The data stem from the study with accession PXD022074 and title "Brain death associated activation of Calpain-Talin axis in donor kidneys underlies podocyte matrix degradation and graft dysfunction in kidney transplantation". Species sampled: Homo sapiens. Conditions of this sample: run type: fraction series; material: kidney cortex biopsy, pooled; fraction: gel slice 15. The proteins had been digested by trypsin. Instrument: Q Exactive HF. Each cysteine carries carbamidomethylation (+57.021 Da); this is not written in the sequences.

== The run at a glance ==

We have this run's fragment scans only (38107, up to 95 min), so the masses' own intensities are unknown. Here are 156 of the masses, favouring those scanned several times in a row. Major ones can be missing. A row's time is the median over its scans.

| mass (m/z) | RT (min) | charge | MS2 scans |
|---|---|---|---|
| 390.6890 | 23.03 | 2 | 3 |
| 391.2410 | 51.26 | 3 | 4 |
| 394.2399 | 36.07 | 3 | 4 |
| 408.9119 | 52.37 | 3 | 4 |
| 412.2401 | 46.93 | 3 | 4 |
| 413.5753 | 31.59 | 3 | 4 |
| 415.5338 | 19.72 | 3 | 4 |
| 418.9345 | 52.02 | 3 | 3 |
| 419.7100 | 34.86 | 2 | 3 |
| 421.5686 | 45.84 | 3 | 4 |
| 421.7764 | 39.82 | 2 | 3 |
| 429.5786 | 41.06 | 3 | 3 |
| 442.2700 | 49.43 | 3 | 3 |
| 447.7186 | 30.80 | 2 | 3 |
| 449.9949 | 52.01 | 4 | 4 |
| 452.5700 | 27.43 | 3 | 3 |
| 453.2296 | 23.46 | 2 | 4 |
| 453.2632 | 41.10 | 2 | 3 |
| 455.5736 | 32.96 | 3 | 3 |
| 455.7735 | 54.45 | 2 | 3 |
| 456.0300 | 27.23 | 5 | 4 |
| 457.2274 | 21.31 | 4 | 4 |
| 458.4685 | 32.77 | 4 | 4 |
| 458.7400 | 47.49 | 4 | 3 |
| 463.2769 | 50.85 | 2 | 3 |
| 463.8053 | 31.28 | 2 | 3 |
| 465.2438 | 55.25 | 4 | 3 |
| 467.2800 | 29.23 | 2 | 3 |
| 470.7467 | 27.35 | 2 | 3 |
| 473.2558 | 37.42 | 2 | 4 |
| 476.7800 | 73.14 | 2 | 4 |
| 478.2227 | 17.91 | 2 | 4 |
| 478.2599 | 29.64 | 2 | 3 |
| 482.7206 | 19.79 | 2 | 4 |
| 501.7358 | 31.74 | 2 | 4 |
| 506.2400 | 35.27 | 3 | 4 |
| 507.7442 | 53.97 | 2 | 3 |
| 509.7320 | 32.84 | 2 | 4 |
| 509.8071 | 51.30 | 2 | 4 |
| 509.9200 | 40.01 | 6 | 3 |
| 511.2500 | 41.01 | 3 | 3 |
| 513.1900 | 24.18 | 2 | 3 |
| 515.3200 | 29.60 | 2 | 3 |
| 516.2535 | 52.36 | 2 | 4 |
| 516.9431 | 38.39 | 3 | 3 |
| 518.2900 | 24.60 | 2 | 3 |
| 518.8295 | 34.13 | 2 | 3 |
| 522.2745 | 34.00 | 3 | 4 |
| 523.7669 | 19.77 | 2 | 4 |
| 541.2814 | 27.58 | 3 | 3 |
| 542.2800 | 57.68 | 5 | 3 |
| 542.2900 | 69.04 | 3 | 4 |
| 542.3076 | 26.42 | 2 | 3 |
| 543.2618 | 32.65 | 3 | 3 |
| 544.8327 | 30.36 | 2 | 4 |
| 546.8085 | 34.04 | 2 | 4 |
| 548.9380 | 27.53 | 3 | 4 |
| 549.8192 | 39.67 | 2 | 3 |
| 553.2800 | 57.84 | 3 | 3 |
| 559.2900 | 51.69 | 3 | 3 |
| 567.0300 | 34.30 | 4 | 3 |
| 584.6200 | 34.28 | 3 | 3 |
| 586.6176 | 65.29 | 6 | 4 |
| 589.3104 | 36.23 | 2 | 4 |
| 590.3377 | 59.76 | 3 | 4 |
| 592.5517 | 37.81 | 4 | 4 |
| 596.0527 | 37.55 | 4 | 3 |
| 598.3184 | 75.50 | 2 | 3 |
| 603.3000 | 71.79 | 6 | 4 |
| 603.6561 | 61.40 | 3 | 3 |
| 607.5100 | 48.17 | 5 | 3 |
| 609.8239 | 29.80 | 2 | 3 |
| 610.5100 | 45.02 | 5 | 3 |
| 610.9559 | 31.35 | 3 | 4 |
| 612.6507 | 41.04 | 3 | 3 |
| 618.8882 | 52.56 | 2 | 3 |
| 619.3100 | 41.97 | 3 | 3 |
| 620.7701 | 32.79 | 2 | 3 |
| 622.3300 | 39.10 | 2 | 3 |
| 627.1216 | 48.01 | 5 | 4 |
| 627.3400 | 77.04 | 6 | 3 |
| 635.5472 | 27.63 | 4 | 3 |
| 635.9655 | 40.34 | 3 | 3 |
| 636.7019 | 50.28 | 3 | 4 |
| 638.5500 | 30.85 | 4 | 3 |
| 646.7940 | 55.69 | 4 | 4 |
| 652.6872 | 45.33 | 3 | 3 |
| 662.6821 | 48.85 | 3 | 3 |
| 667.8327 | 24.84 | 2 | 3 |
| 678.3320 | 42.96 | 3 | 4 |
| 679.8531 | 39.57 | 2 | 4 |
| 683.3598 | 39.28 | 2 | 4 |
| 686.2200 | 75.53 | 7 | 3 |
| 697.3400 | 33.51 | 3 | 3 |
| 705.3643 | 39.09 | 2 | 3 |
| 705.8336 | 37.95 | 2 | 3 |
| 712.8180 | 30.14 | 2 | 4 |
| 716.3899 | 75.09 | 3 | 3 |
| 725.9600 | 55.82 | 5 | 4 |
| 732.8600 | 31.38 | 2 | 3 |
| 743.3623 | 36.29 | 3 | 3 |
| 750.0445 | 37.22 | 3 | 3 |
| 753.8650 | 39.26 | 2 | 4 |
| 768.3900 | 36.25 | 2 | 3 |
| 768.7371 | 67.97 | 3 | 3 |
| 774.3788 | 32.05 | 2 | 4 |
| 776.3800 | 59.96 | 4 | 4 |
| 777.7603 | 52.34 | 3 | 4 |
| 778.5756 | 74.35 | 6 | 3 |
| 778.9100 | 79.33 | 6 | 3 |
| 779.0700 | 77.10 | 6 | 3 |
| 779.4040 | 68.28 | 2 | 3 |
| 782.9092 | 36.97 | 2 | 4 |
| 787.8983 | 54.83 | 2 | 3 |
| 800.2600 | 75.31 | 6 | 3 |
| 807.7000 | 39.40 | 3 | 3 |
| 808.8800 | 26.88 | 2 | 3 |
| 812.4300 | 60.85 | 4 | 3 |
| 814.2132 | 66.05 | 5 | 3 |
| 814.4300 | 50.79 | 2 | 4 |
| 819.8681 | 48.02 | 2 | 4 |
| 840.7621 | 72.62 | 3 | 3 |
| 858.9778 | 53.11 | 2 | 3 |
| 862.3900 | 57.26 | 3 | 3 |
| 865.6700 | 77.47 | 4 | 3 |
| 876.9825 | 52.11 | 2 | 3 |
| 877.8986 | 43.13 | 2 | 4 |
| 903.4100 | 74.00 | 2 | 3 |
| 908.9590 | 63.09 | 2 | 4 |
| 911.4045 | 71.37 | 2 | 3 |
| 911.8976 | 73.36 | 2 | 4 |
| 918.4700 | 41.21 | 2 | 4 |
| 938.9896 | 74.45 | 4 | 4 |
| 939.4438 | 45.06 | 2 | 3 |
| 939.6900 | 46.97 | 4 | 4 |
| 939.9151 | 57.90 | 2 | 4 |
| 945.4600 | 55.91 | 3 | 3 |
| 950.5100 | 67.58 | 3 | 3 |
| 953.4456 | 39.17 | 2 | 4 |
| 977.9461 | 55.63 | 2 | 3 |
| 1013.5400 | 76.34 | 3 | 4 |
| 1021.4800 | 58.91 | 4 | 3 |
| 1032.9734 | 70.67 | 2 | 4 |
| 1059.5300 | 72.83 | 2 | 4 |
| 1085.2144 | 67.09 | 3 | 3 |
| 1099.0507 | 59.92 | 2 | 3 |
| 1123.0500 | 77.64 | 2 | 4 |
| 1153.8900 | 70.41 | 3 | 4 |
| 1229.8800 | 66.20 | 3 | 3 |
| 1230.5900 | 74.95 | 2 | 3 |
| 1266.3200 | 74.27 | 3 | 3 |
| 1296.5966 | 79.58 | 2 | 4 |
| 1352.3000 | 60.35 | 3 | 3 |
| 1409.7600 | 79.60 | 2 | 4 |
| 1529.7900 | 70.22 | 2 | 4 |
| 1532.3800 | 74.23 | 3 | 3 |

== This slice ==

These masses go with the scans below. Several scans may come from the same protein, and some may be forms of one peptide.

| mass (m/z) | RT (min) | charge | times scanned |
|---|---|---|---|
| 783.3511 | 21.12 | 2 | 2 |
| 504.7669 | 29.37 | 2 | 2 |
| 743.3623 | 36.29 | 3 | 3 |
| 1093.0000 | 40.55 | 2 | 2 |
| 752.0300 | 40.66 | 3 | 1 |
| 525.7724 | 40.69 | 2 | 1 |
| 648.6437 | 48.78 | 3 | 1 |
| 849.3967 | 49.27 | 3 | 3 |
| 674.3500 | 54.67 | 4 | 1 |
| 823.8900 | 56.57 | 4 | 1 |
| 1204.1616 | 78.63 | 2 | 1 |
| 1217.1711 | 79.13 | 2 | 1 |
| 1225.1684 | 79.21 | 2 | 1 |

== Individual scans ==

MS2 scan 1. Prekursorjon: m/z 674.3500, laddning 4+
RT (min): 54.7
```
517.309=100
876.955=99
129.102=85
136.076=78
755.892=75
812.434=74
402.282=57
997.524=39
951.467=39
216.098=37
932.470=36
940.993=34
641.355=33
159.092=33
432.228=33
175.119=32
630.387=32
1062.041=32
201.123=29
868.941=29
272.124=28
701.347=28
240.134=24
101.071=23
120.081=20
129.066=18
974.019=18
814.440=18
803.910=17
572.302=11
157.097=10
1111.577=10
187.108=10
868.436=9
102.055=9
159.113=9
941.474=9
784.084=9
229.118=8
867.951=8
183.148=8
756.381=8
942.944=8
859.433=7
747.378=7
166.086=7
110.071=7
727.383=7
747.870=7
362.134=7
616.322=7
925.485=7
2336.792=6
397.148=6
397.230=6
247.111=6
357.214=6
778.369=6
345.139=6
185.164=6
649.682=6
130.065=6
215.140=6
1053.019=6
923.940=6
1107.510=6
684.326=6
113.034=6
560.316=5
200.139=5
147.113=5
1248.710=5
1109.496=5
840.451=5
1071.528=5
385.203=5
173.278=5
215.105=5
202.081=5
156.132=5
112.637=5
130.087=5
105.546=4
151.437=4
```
Rank 1: GVDIVM[+15.9949]DPLGGSDTAKGYNLLKPMGK via the M+2 peak
Conf.: good, 90%
Fragment assignments: 129.102 -> a2 | 130.087 -> y1-17 | 136.076 -> imm Y | 147.113 -> y1 | 157.097 -> b2 | 187.108 -> y2-17 | 202.081 -> int(GGS) | 272.124 -> b3 | 357.214 -> a4 | 362.134 -> int(VM[+15.9949]D) | 385.203 -> b4 | 432.228 -> y4 | 560.316 -> y5 | 649.682 -> y19^3 | 778.369 -> b16-17^2 | 840.451 -> y16^2 | 868.941 -> y17^2 | 925.485 -> y18^2 | 974.019 -> y19^2 | 1248.710 -> y11

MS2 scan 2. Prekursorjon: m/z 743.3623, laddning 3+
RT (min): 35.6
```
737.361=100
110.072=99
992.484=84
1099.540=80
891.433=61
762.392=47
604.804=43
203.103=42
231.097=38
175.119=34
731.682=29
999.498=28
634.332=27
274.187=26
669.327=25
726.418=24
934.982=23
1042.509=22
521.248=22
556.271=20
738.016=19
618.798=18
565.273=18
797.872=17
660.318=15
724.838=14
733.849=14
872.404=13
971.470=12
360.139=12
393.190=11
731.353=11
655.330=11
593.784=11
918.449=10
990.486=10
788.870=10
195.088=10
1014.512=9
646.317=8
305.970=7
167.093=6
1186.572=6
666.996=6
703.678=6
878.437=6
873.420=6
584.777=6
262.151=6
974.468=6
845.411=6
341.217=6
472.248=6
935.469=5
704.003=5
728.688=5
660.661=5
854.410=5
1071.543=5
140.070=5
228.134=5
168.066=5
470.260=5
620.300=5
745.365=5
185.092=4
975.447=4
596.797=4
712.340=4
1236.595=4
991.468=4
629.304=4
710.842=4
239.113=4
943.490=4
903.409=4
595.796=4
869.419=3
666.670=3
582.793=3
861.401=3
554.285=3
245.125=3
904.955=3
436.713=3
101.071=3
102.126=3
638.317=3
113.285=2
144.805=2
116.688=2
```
Rank 1: TEELNREVAGHTEQLQMSR
Conf.: firm, 99%
Fragment assignments: 101.071 -> imm Q | 110.072 -> imm H | 167.093 -> int(GH-28) | 175.119 -> y1 | 195.088 -> int(GH) | 203.103 -> a2 | 228.134 -> int(LN) | 231.097 -> b2 | 239.113 -> int(HT) | 245.125 -> y2-17 | 262.151 -> y2 | 360.139 -> b3 | 393.190 -> y3 | 436.713 -> b7^2 | 521.248 -> y4 | 556.271 -> y9-18^2 | 565.273 -> y9^2 | 584.777 -> y10-18^2 | 593.784 -> y10^2 | 618.798 -> b11^2 | 620.300 -> y11-18^2 | 629.304 -> y11^2 | 634.332 -> y5 | 660.318 -> b12-18^2 | 669.327 -> b12^2 | 724.838 -> b13-18^2 | 733.849 -> b13^2 | 737.361 -> precursor-18^3 | 745.365 -> y6-17 | 762.392 -> y6 | 788.870 -> b14-18^2 | 797.872 -> b14^2 | 845.411 -> b15-18^2 | 854.410 -> b15^2 | 869.419 -> y15-18^2 | 872.404 -> b7 | 873.420 -> y7-18 | 878.437 -> y15^2 | 891.433 -> y7 | 918.449 -> b16^2 | 934.982 -> y16^2 | 971.470 -> b8 | 974.468 -> y8-18 | 975.447 -> y8-17 | 990.486 -> y17-18^2 | 992.484 -> y8 | 999.498 -> y17^2 | 1042.509 -> b9 | 1071.543 -> a10 | 1099.540 -> b10 | 1186.572 -> y10 | 1236.595 -> b11

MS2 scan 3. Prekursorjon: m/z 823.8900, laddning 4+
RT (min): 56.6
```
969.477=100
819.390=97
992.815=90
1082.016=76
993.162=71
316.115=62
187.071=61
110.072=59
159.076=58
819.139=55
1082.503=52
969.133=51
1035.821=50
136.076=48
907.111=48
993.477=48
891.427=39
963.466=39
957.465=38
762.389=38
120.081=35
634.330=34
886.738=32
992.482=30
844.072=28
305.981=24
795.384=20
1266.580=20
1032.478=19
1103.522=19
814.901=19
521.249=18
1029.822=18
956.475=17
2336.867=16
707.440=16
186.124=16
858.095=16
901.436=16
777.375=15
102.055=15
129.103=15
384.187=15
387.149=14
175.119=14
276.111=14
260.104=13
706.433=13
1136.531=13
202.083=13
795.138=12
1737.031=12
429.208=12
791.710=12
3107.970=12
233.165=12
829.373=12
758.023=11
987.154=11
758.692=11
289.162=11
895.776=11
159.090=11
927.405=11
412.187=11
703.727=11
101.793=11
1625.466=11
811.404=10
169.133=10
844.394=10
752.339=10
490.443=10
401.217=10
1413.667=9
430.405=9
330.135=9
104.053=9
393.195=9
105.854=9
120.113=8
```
Rank 1: DAEAWFTSRTEELNREVAGHTEQLQMSR via the M+1 peak
Conf.: tentative, 40%
Other candidates: DAEAWFTSRTEELN[+0.9840]REVAGHTEQLQMSR [speculative, 35%]
Fragment assignments, assuming the first: 102.055 -> imm E | 104.053 -> imm M | 110.072 -> imm H | 120.081 -> imm F | 159.076 -> a2 | 159.090 -> imm W | 175.119 -> y1 | 187.071 -> b2 | 260.104 -> int(QM) | 316.115 -> b3 | 387.149 -> b4 | 393.195 -> y3 | 521.249 -> y4 | 634.330 -> y5 | 762.389 -> y6 | 795.384 -> y20^3 | 819.139 -> precursor-18^4 | 819.390 -> precursor-17^4 | 844.072 -> b22^3 | 858.095 -> y22^3 | 886.738 -> b23^3 | 891.427 -> y7 | 907.111 -> y23^3 | 969.133 -> y24^3 | 992.482 -> y8 | 992.815 -> y25^3 | 993.477 -> y8 iso1 | 1035.821 -> y26^3 | 1082.016 -> b19^2

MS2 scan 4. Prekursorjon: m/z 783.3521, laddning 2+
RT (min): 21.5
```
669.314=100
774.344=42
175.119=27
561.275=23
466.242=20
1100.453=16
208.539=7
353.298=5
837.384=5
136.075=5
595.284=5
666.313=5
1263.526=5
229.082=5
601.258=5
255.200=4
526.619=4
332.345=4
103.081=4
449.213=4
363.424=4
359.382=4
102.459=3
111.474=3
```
Rank 1: [+42.0106]-ADSERQNQEYQR
Conf.: good, 85%
Fragment assignments: 136.075 -> imm Y | 175.119 -> y1 | 229.082 -> b2 | 449.213 -> y3-17 | 466.242 -> y3 | 561.275 -> y8^2 | 595.284 -> y4 | 601.258 -> b5 | 669.314 -> y10^2 | 774.344 -> precursor-18^2 | 837.384 -> y6 | 1100.453 -> b9 | 1263.526 -> b10

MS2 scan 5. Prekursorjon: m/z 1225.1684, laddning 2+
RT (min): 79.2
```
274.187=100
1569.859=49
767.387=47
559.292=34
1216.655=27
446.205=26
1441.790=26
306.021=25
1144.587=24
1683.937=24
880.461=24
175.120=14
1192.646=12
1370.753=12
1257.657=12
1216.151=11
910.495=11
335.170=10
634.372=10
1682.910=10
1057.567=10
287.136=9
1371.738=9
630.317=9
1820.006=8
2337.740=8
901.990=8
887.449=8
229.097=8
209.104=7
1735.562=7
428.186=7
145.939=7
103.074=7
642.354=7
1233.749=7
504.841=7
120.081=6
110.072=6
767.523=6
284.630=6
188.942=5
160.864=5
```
Rank 1: [+42.0106]-FGAQLAHIQALISGIEAQLGDVR
Conf.: good, 85%
Fragment assignments: 110.072 -> imm H | 120.081 -> imm F | 175.120 -> y1 | 209.104 -> int(AH) | 229.097 -> b2-18 | 274.187 -> y2 | 428.186 -> b4-18 | 446.205 -> b4 | 559.292 -> b5 | 630.317 -> b6 | 767.387 -> b7 | 880.461 -> b8 | 887.449 -> y8 | 901.990 -> y17-17^2 | 910.495 -> y17^2 | 1057.567 -> y10 | 1144.587 -> y11 | 1192.646 -> b11 | 1216.151 -> precursor-18^2 | 1216.655 -> precursor-17^2 | 1257.657 -> y12 | 1370.753 -> y13 | 1441.790 -> y14 | 1569.859 -> y15 | 1682.910 -> y16 | 1820.006 -> y17

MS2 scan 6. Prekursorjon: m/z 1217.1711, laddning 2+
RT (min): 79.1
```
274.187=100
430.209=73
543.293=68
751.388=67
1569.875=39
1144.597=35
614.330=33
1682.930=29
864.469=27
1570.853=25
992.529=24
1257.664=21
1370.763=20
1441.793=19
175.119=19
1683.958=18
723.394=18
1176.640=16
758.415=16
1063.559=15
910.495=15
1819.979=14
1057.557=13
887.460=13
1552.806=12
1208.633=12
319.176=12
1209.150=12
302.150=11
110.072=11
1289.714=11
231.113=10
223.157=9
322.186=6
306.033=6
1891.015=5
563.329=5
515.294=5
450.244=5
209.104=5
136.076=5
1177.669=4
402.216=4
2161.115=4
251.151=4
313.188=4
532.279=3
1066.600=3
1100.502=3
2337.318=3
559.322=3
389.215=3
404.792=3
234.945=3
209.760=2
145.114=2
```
Compared with scan 5, this peptide measures about 15.99 Da lighter. Recurring here: that scan's y11, y12, y13, y14, y15, y16, y17 and y17^2. Shifted by that mass: scan 5's b4 to 430.209, b5 to 543.293, b6 to 614.330, b7 to 751.388, b8 to 864.469.
Rank 1: [+26.0157]-FGAQLAHIQALISGIEAQLGDVR
Conf.: good, 90%
Fragment assignments: 110.072 -> imm H | 175.119 -> y1 | 209.104 -> int(AH) | 223.157 -> int(HI-28) | 231.113 -> b2 | 251.151 -> int(HI) | 274.187 -> y2 | 302.150 -> b3 | 313.188 -> int(AQL) | 322.186 -> int(LAH) | 389.215 -> y3 | 402.216 -> a4 | 430.209 -> b4 | 450.244 -> int(QLAH) | 515.294 -> a5 | 543.293 -> b5 | 559.322 -> y5 | 614.330 -> b6 | 723.394 -> a7 | 751.388 -> b7 | 758.415 -> y7 | 864.469 -> b8 | 887.460 -> y8 | 910.495 -> y17^2 | 992.529 -> b9 | 1057.557 -> y10 | 1063.559 -> b10 | 1066.600 -> y20^2 | 1144.597 -> y11 | 1176.640 -> b11 | 1208.633 -> precursor-17^2 | 1257.664 -> y12 | 1289.714 -> b12 | 1370.763 -> y13 | 1441.793 -> y14 | 1552.806 -> y15-17 | 1569.875 -> y15 | 1682.930 -> y16 | 1819.979 -> y17 | 1891.015 -> y18

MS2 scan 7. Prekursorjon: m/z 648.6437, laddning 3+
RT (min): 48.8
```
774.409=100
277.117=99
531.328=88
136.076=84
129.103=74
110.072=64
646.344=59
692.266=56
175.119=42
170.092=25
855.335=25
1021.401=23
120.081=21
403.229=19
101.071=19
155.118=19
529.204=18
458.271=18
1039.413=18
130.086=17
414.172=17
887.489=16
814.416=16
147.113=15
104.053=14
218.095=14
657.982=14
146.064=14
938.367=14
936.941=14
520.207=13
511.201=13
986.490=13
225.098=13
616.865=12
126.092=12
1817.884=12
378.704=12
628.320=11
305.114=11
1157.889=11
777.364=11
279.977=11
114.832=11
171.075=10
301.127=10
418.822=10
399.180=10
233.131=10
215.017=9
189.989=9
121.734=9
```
Rank 1: [+26.0157]-DYSHYYTTIQDLRDK
Conf.: fair, 80%
Fragment assignments: 101.071 -> imm Q | 110.072 -> imm H | 129.103 -> y1-18 | 130.086 -> y1-17 | 136.076 -> imm Y | 147.113 -> y1 | 225.098 -> int(SH) | 277.117 -> a2 | 301.127 -> int(HY) | 305.114 -> b2 | 378.704 -> y6-18^2 | 511.201 -> b4-18 | 520.207 -> b8-18^2 | 529.204 -> b4 | 531.328 -> y4 | 646.344 -> y5 | 692.266 -> b5 | 774.409 -> y6 | 855.335 -> b6 | 887.489 -> y7 | 938.367 -> b7-18 | 1039.413 -> b8-18

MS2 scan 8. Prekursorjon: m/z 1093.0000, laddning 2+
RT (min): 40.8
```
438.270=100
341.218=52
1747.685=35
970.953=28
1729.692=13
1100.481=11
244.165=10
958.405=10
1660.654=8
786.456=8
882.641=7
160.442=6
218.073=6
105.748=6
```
Rank 1: [+42.0106]-SDEREVAEAATGEDASSPPPK
Conf.: good, 90%
Fragment assignments: 244.165 -> y2 | 341.218 -> y3 | 438.270 -> y4 | 958.405 -> b8 | 970.953 -> y19^2 | 1100.481 -> b10 | 1729.692 -> b17-18

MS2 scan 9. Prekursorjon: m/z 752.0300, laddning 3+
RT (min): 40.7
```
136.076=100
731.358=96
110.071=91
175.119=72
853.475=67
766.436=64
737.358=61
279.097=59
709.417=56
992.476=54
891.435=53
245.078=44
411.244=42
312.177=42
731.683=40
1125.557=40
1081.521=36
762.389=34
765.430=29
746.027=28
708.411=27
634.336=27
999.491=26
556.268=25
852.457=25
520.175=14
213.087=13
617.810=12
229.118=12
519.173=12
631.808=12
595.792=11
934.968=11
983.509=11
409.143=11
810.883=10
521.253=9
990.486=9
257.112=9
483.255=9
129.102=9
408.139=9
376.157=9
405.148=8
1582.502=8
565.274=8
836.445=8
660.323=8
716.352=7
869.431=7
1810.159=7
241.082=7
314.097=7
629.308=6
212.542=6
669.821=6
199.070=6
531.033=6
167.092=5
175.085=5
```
Compared with scan 2, the neutral mass is about 26.00 Da heavier. Recurring here: scan 2's y5, y6, y7, y8, y9^2, y11^2, y16^2 and y17^2. Shifted by that mass, divided by the ion's charge: that scan's b10 to 1125.557, b11^2 to 631.808, b14^2 to 810.883.
Rank 1: [+26.0157]-TEELNREVAGHTEQLQMSR
Conf.: fair, 80%
Fragment assignments: 110.071 -> imm H | 175.119 -> y1 | 229.118 -> a2 | 257.112 -> b2 | 521.253 -> y4 | 556.268 -> y9-18^2 | 565.274 -> y9^2 | 629.308 -> y11^2 | 631.808 -> b11^2 | 634.336 -> y5 | 746.027 -> precursor-18^3 | 762.389 -> y6 | 810.883 -> b14^2 | 869.431 -> y15-18^2 | 891.435 -> y7 | 934.968 -> y16^2 | 990.486 -> y17-18^2 | 992.476 -> y8 | 999.491 -> y17^2 | 1125.557 -> b10

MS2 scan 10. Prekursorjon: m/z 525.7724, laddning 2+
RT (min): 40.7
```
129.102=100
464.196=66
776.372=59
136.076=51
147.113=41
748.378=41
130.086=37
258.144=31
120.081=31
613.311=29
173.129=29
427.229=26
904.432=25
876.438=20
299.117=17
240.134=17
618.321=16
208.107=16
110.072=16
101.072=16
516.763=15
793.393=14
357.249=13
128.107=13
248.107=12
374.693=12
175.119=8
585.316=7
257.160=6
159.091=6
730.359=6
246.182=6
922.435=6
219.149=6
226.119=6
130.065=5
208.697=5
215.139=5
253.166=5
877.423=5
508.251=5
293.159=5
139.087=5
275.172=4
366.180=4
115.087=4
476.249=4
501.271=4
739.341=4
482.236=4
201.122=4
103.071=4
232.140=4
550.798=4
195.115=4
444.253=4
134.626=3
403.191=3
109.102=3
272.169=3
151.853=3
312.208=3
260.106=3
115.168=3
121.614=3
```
Rank 1: [+42.0106]-IRDWYQK
Conf.: fair, 65%
Fragment assignments: 101.072 -> imm Q | 128.107 -> a1 | 129.102 -> y1-18 | 130.086 -> y1-17 | 136.076 -> imm Y | 147.113 -> y1 | 159.091 -> imm W | 257.160 -> y2-18 | 258.144 -> y2-17 | 275.172 -> y2 | 427.229 -> b3 | 516.763 -> precursor-18^2 | 585.316 -> a4 | 613.311 -> b4 | 739.341 -> y5 | 748.378 -> a5 | 776.372 -> b5 | 876.438 -> a6 | 904.432 -> b6

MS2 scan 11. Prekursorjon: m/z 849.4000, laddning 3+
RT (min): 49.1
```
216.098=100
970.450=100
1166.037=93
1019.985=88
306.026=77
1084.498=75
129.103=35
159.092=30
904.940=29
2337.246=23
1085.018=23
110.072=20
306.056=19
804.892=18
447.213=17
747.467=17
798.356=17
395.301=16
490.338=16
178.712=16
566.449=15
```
Rank 1: SQYEVMAEQNRKDAEAWFTSR
Conf.: good, 90%
Fragment assignments: 159.092 -> imm W | 216.098 -> b2 | 804.892 -> y13^2 | 904.940 -> y15^2 | 970.450 -> y16^2 | 1019.985 -> y17^2 | 1084.498 -> y18^2 | 1166.037 -> y19^2

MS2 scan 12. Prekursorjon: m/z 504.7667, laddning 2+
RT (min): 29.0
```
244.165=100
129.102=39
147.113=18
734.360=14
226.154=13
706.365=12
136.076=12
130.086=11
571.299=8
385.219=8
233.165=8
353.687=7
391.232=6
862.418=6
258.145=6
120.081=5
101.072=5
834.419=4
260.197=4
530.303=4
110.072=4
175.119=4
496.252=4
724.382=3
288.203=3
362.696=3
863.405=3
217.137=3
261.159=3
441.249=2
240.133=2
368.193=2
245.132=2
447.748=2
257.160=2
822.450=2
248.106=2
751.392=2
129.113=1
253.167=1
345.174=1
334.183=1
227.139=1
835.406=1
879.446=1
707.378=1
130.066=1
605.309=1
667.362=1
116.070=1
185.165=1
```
Rank 1: IRDWYQK
Conf.: good, 90%
Fragment assignments: 101.072 -> imm Q | 129.102 -> y1-18 | 129.113 -> imm R | 130.086 -> y1-17 | 136.076 -> imm Y | 147.113 -> y1 | 253.167 -> b2-17 | 257.160 -> y2-18 | 258.145 -> y2-17 | 368.193 -> b3-17 | 385.219 -> b3 | 496.252 -> precursor-17^2 | 571.299 -> b4 | 706.365 -> a5 | 734.360 -> b5 | 834.419 -> a6 | 862.418 -> b6

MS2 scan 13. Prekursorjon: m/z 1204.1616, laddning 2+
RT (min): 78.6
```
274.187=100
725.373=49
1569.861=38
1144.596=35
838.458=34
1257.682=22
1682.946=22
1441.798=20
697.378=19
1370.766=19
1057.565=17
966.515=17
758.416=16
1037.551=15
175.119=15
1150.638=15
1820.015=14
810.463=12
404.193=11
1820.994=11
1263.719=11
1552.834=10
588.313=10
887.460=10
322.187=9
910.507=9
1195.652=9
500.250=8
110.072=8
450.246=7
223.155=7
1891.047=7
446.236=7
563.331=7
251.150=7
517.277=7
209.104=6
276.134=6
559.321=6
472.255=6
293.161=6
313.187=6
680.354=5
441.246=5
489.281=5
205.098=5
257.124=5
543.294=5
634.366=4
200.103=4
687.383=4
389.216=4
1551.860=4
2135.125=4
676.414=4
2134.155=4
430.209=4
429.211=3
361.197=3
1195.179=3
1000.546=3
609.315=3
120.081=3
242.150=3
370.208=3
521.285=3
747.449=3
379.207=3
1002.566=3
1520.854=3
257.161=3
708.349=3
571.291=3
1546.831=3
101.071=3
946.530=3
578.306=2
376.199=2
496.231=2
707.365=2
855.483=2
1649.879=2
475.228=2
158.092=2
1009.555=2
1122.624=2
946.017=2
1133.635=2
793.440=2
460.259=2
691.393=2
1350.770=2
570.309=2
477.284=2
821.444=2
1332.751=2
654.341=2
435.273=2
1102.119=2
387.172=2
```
Against scan 6, this peptide measures about 26.02 Da lighter. Recurring here: scan 6's y12, y13, y14, y15, y16, y17, y17^2 and y18. Moved by the same mass: scan 6's b2 to 205.098, b3 to 276.134, b4 to 404.193, b5 to 517.277, b6 to 588.313.
Rank 1: FGAQLAHIQALISGIEAQLGDVR
Conf.: firm, 99%
Fragment assignments: 101.071 -> imm Q | 110.072 -> imm H | 120.081 -> imm F | 158.092 -> y1-17 | 175.119 -> y1 | 200.103 -> int(AQ) | 205.098 -> b2 | 209.104 -> int(AH) | 223.155 -> int(HI-28) | 242.150 -> int(QL) | 251.150 -> int(HI) | 257.124 -> int(GAQ) | 257.161 -> y2-17 | 274.187 -> y2 | 276.134 -> b3 | 313.187 -> int(AQL) | 322.187 -> int(LAH) | 370.208 -> int(GAQL) | 376.199 -> a4 | 379.207 -> int(HIQ) | 389.216 -> y3 | 404.193 -> b4 | 429.211 -> y4-17 | 435.273 -> int(LAHI) | 446.236 -> y4 | 450.246 -> int(QLAH) | 489.281 -> a5 | 500.250 -> b5-17 | 517.277 -> b5 | 559.321 -> y5 | 570.309 -> b6-18 | 571.291 -> b6-17 | 588.313 -> b6 | 687.383 -> y6 | 697.378 -> a7 | 707.365 -> b7-18 | 708.349 -> b7-17 | 725.373 -> b7 | 758.416 -> y7 | 810.463 -> a8 | 838.458 -> b8 | 887.460 -> y8 | 910.507 -> y17^2 | 946.017 -> y18^2 | 966.515 -> b9 | 1000.546 -> y9 | 1002.566 -> y19^2 | 1009.555 -> a10 | 1037.551 -> b10 | 1057.565 -> y10 | 1102.119 -> y21^2 | 1144.596 -> y11 | 1150.638 -> b11 | 1195.652 -> precursor-17^2 | 1257.682 -> y12 | 1263.719 -> b12 | 1332.751 -> b13-18 | 1370.766 -> y13 | 1441.798 -> y14 | 1520.854 -> b15 | 1551.860 -> y15-18 | 1552.834 -> y15-17 | 1569.861 -> y15 | 1682.946 -> y16 | 1820.015 -> y17 | 1891.047 -> y18

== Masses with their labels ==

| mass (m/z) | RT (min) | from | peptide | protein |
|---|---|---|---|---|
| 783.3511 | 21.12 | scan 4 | [+42.0106]-ADSERQNQEYQR | KRT19 (or a close relative) |
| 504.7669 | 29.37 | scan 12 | IRDWYQK | KRT19 (or a close relative) |
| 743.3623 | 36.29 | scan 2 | TEELNREVAGHTEQLQMSR | KRT19 (or a close relative) |
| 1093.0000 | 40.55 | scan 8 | [+42.0106]-SDEREVAEAATGEDASSPPPK | VAT1 |
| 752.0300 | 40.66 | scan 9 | [+26.0157]-TEELNREVAGHTEQLQMSR (uncertain) | KRT19 (or a close relative), if the peptide is right |
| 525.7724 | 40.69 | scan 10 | [+42.0106]-IRDWYQK (uncertain) | KRT19 (or a close relative), if the peptide is right |
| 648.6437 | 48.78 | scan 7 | [+26.0157]-DYSHYYTTIQDLRDK (uncertain) | KRT19 (or a close relative), if the peptide is right |
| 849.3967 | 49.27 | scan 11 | SQYEVMAEQNRKDAEAWFTSR | KRT19 (or a close relative) |
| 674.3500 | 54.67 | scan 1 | GVDIVM[+15.9949]DPLGGSDTAKGYNLLKPMGK via the M+2 peak | VAT1 |
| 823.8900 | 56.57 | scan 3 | DAEAWFTSRTEELNREVAGHTEQLQMSR via the M+1 peak (only a guess) | KRT19 (or a close relative), if the peptide is right |
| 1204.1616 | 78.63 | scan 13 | FGAQLAHIQALISGIEAQLGDVR | KRT19 (or a close relative) |
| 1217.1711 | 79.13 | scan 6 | [+26.0157]-FGAQLAHIQALISGIEAQLGDVR | KRT19 (or a close relative) |
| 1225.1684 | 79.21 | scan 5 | [+42.0106]-FGAQLAHIQALISGIEAQLGDVR | KRT19 (or a close relative) |

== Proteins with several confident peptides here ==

- Scans 1 and 8: 2 peptides of Synaptic vesicle membrane protein VAT-1 homolog (VAT1, Q99536). These scans cover residues 2-22 and 256-281 of its 393 residues.
- Scans 2, 4, 5, 6, 11, 12 and 13: 5 peptides of Keratin, type I cytoskeletal 19 (KRT19, P08727). These scans cover residues 112-118, 254-293 and 331-365 of its 400 residues. Scans 3, 7, 9 and 10 may belong here too.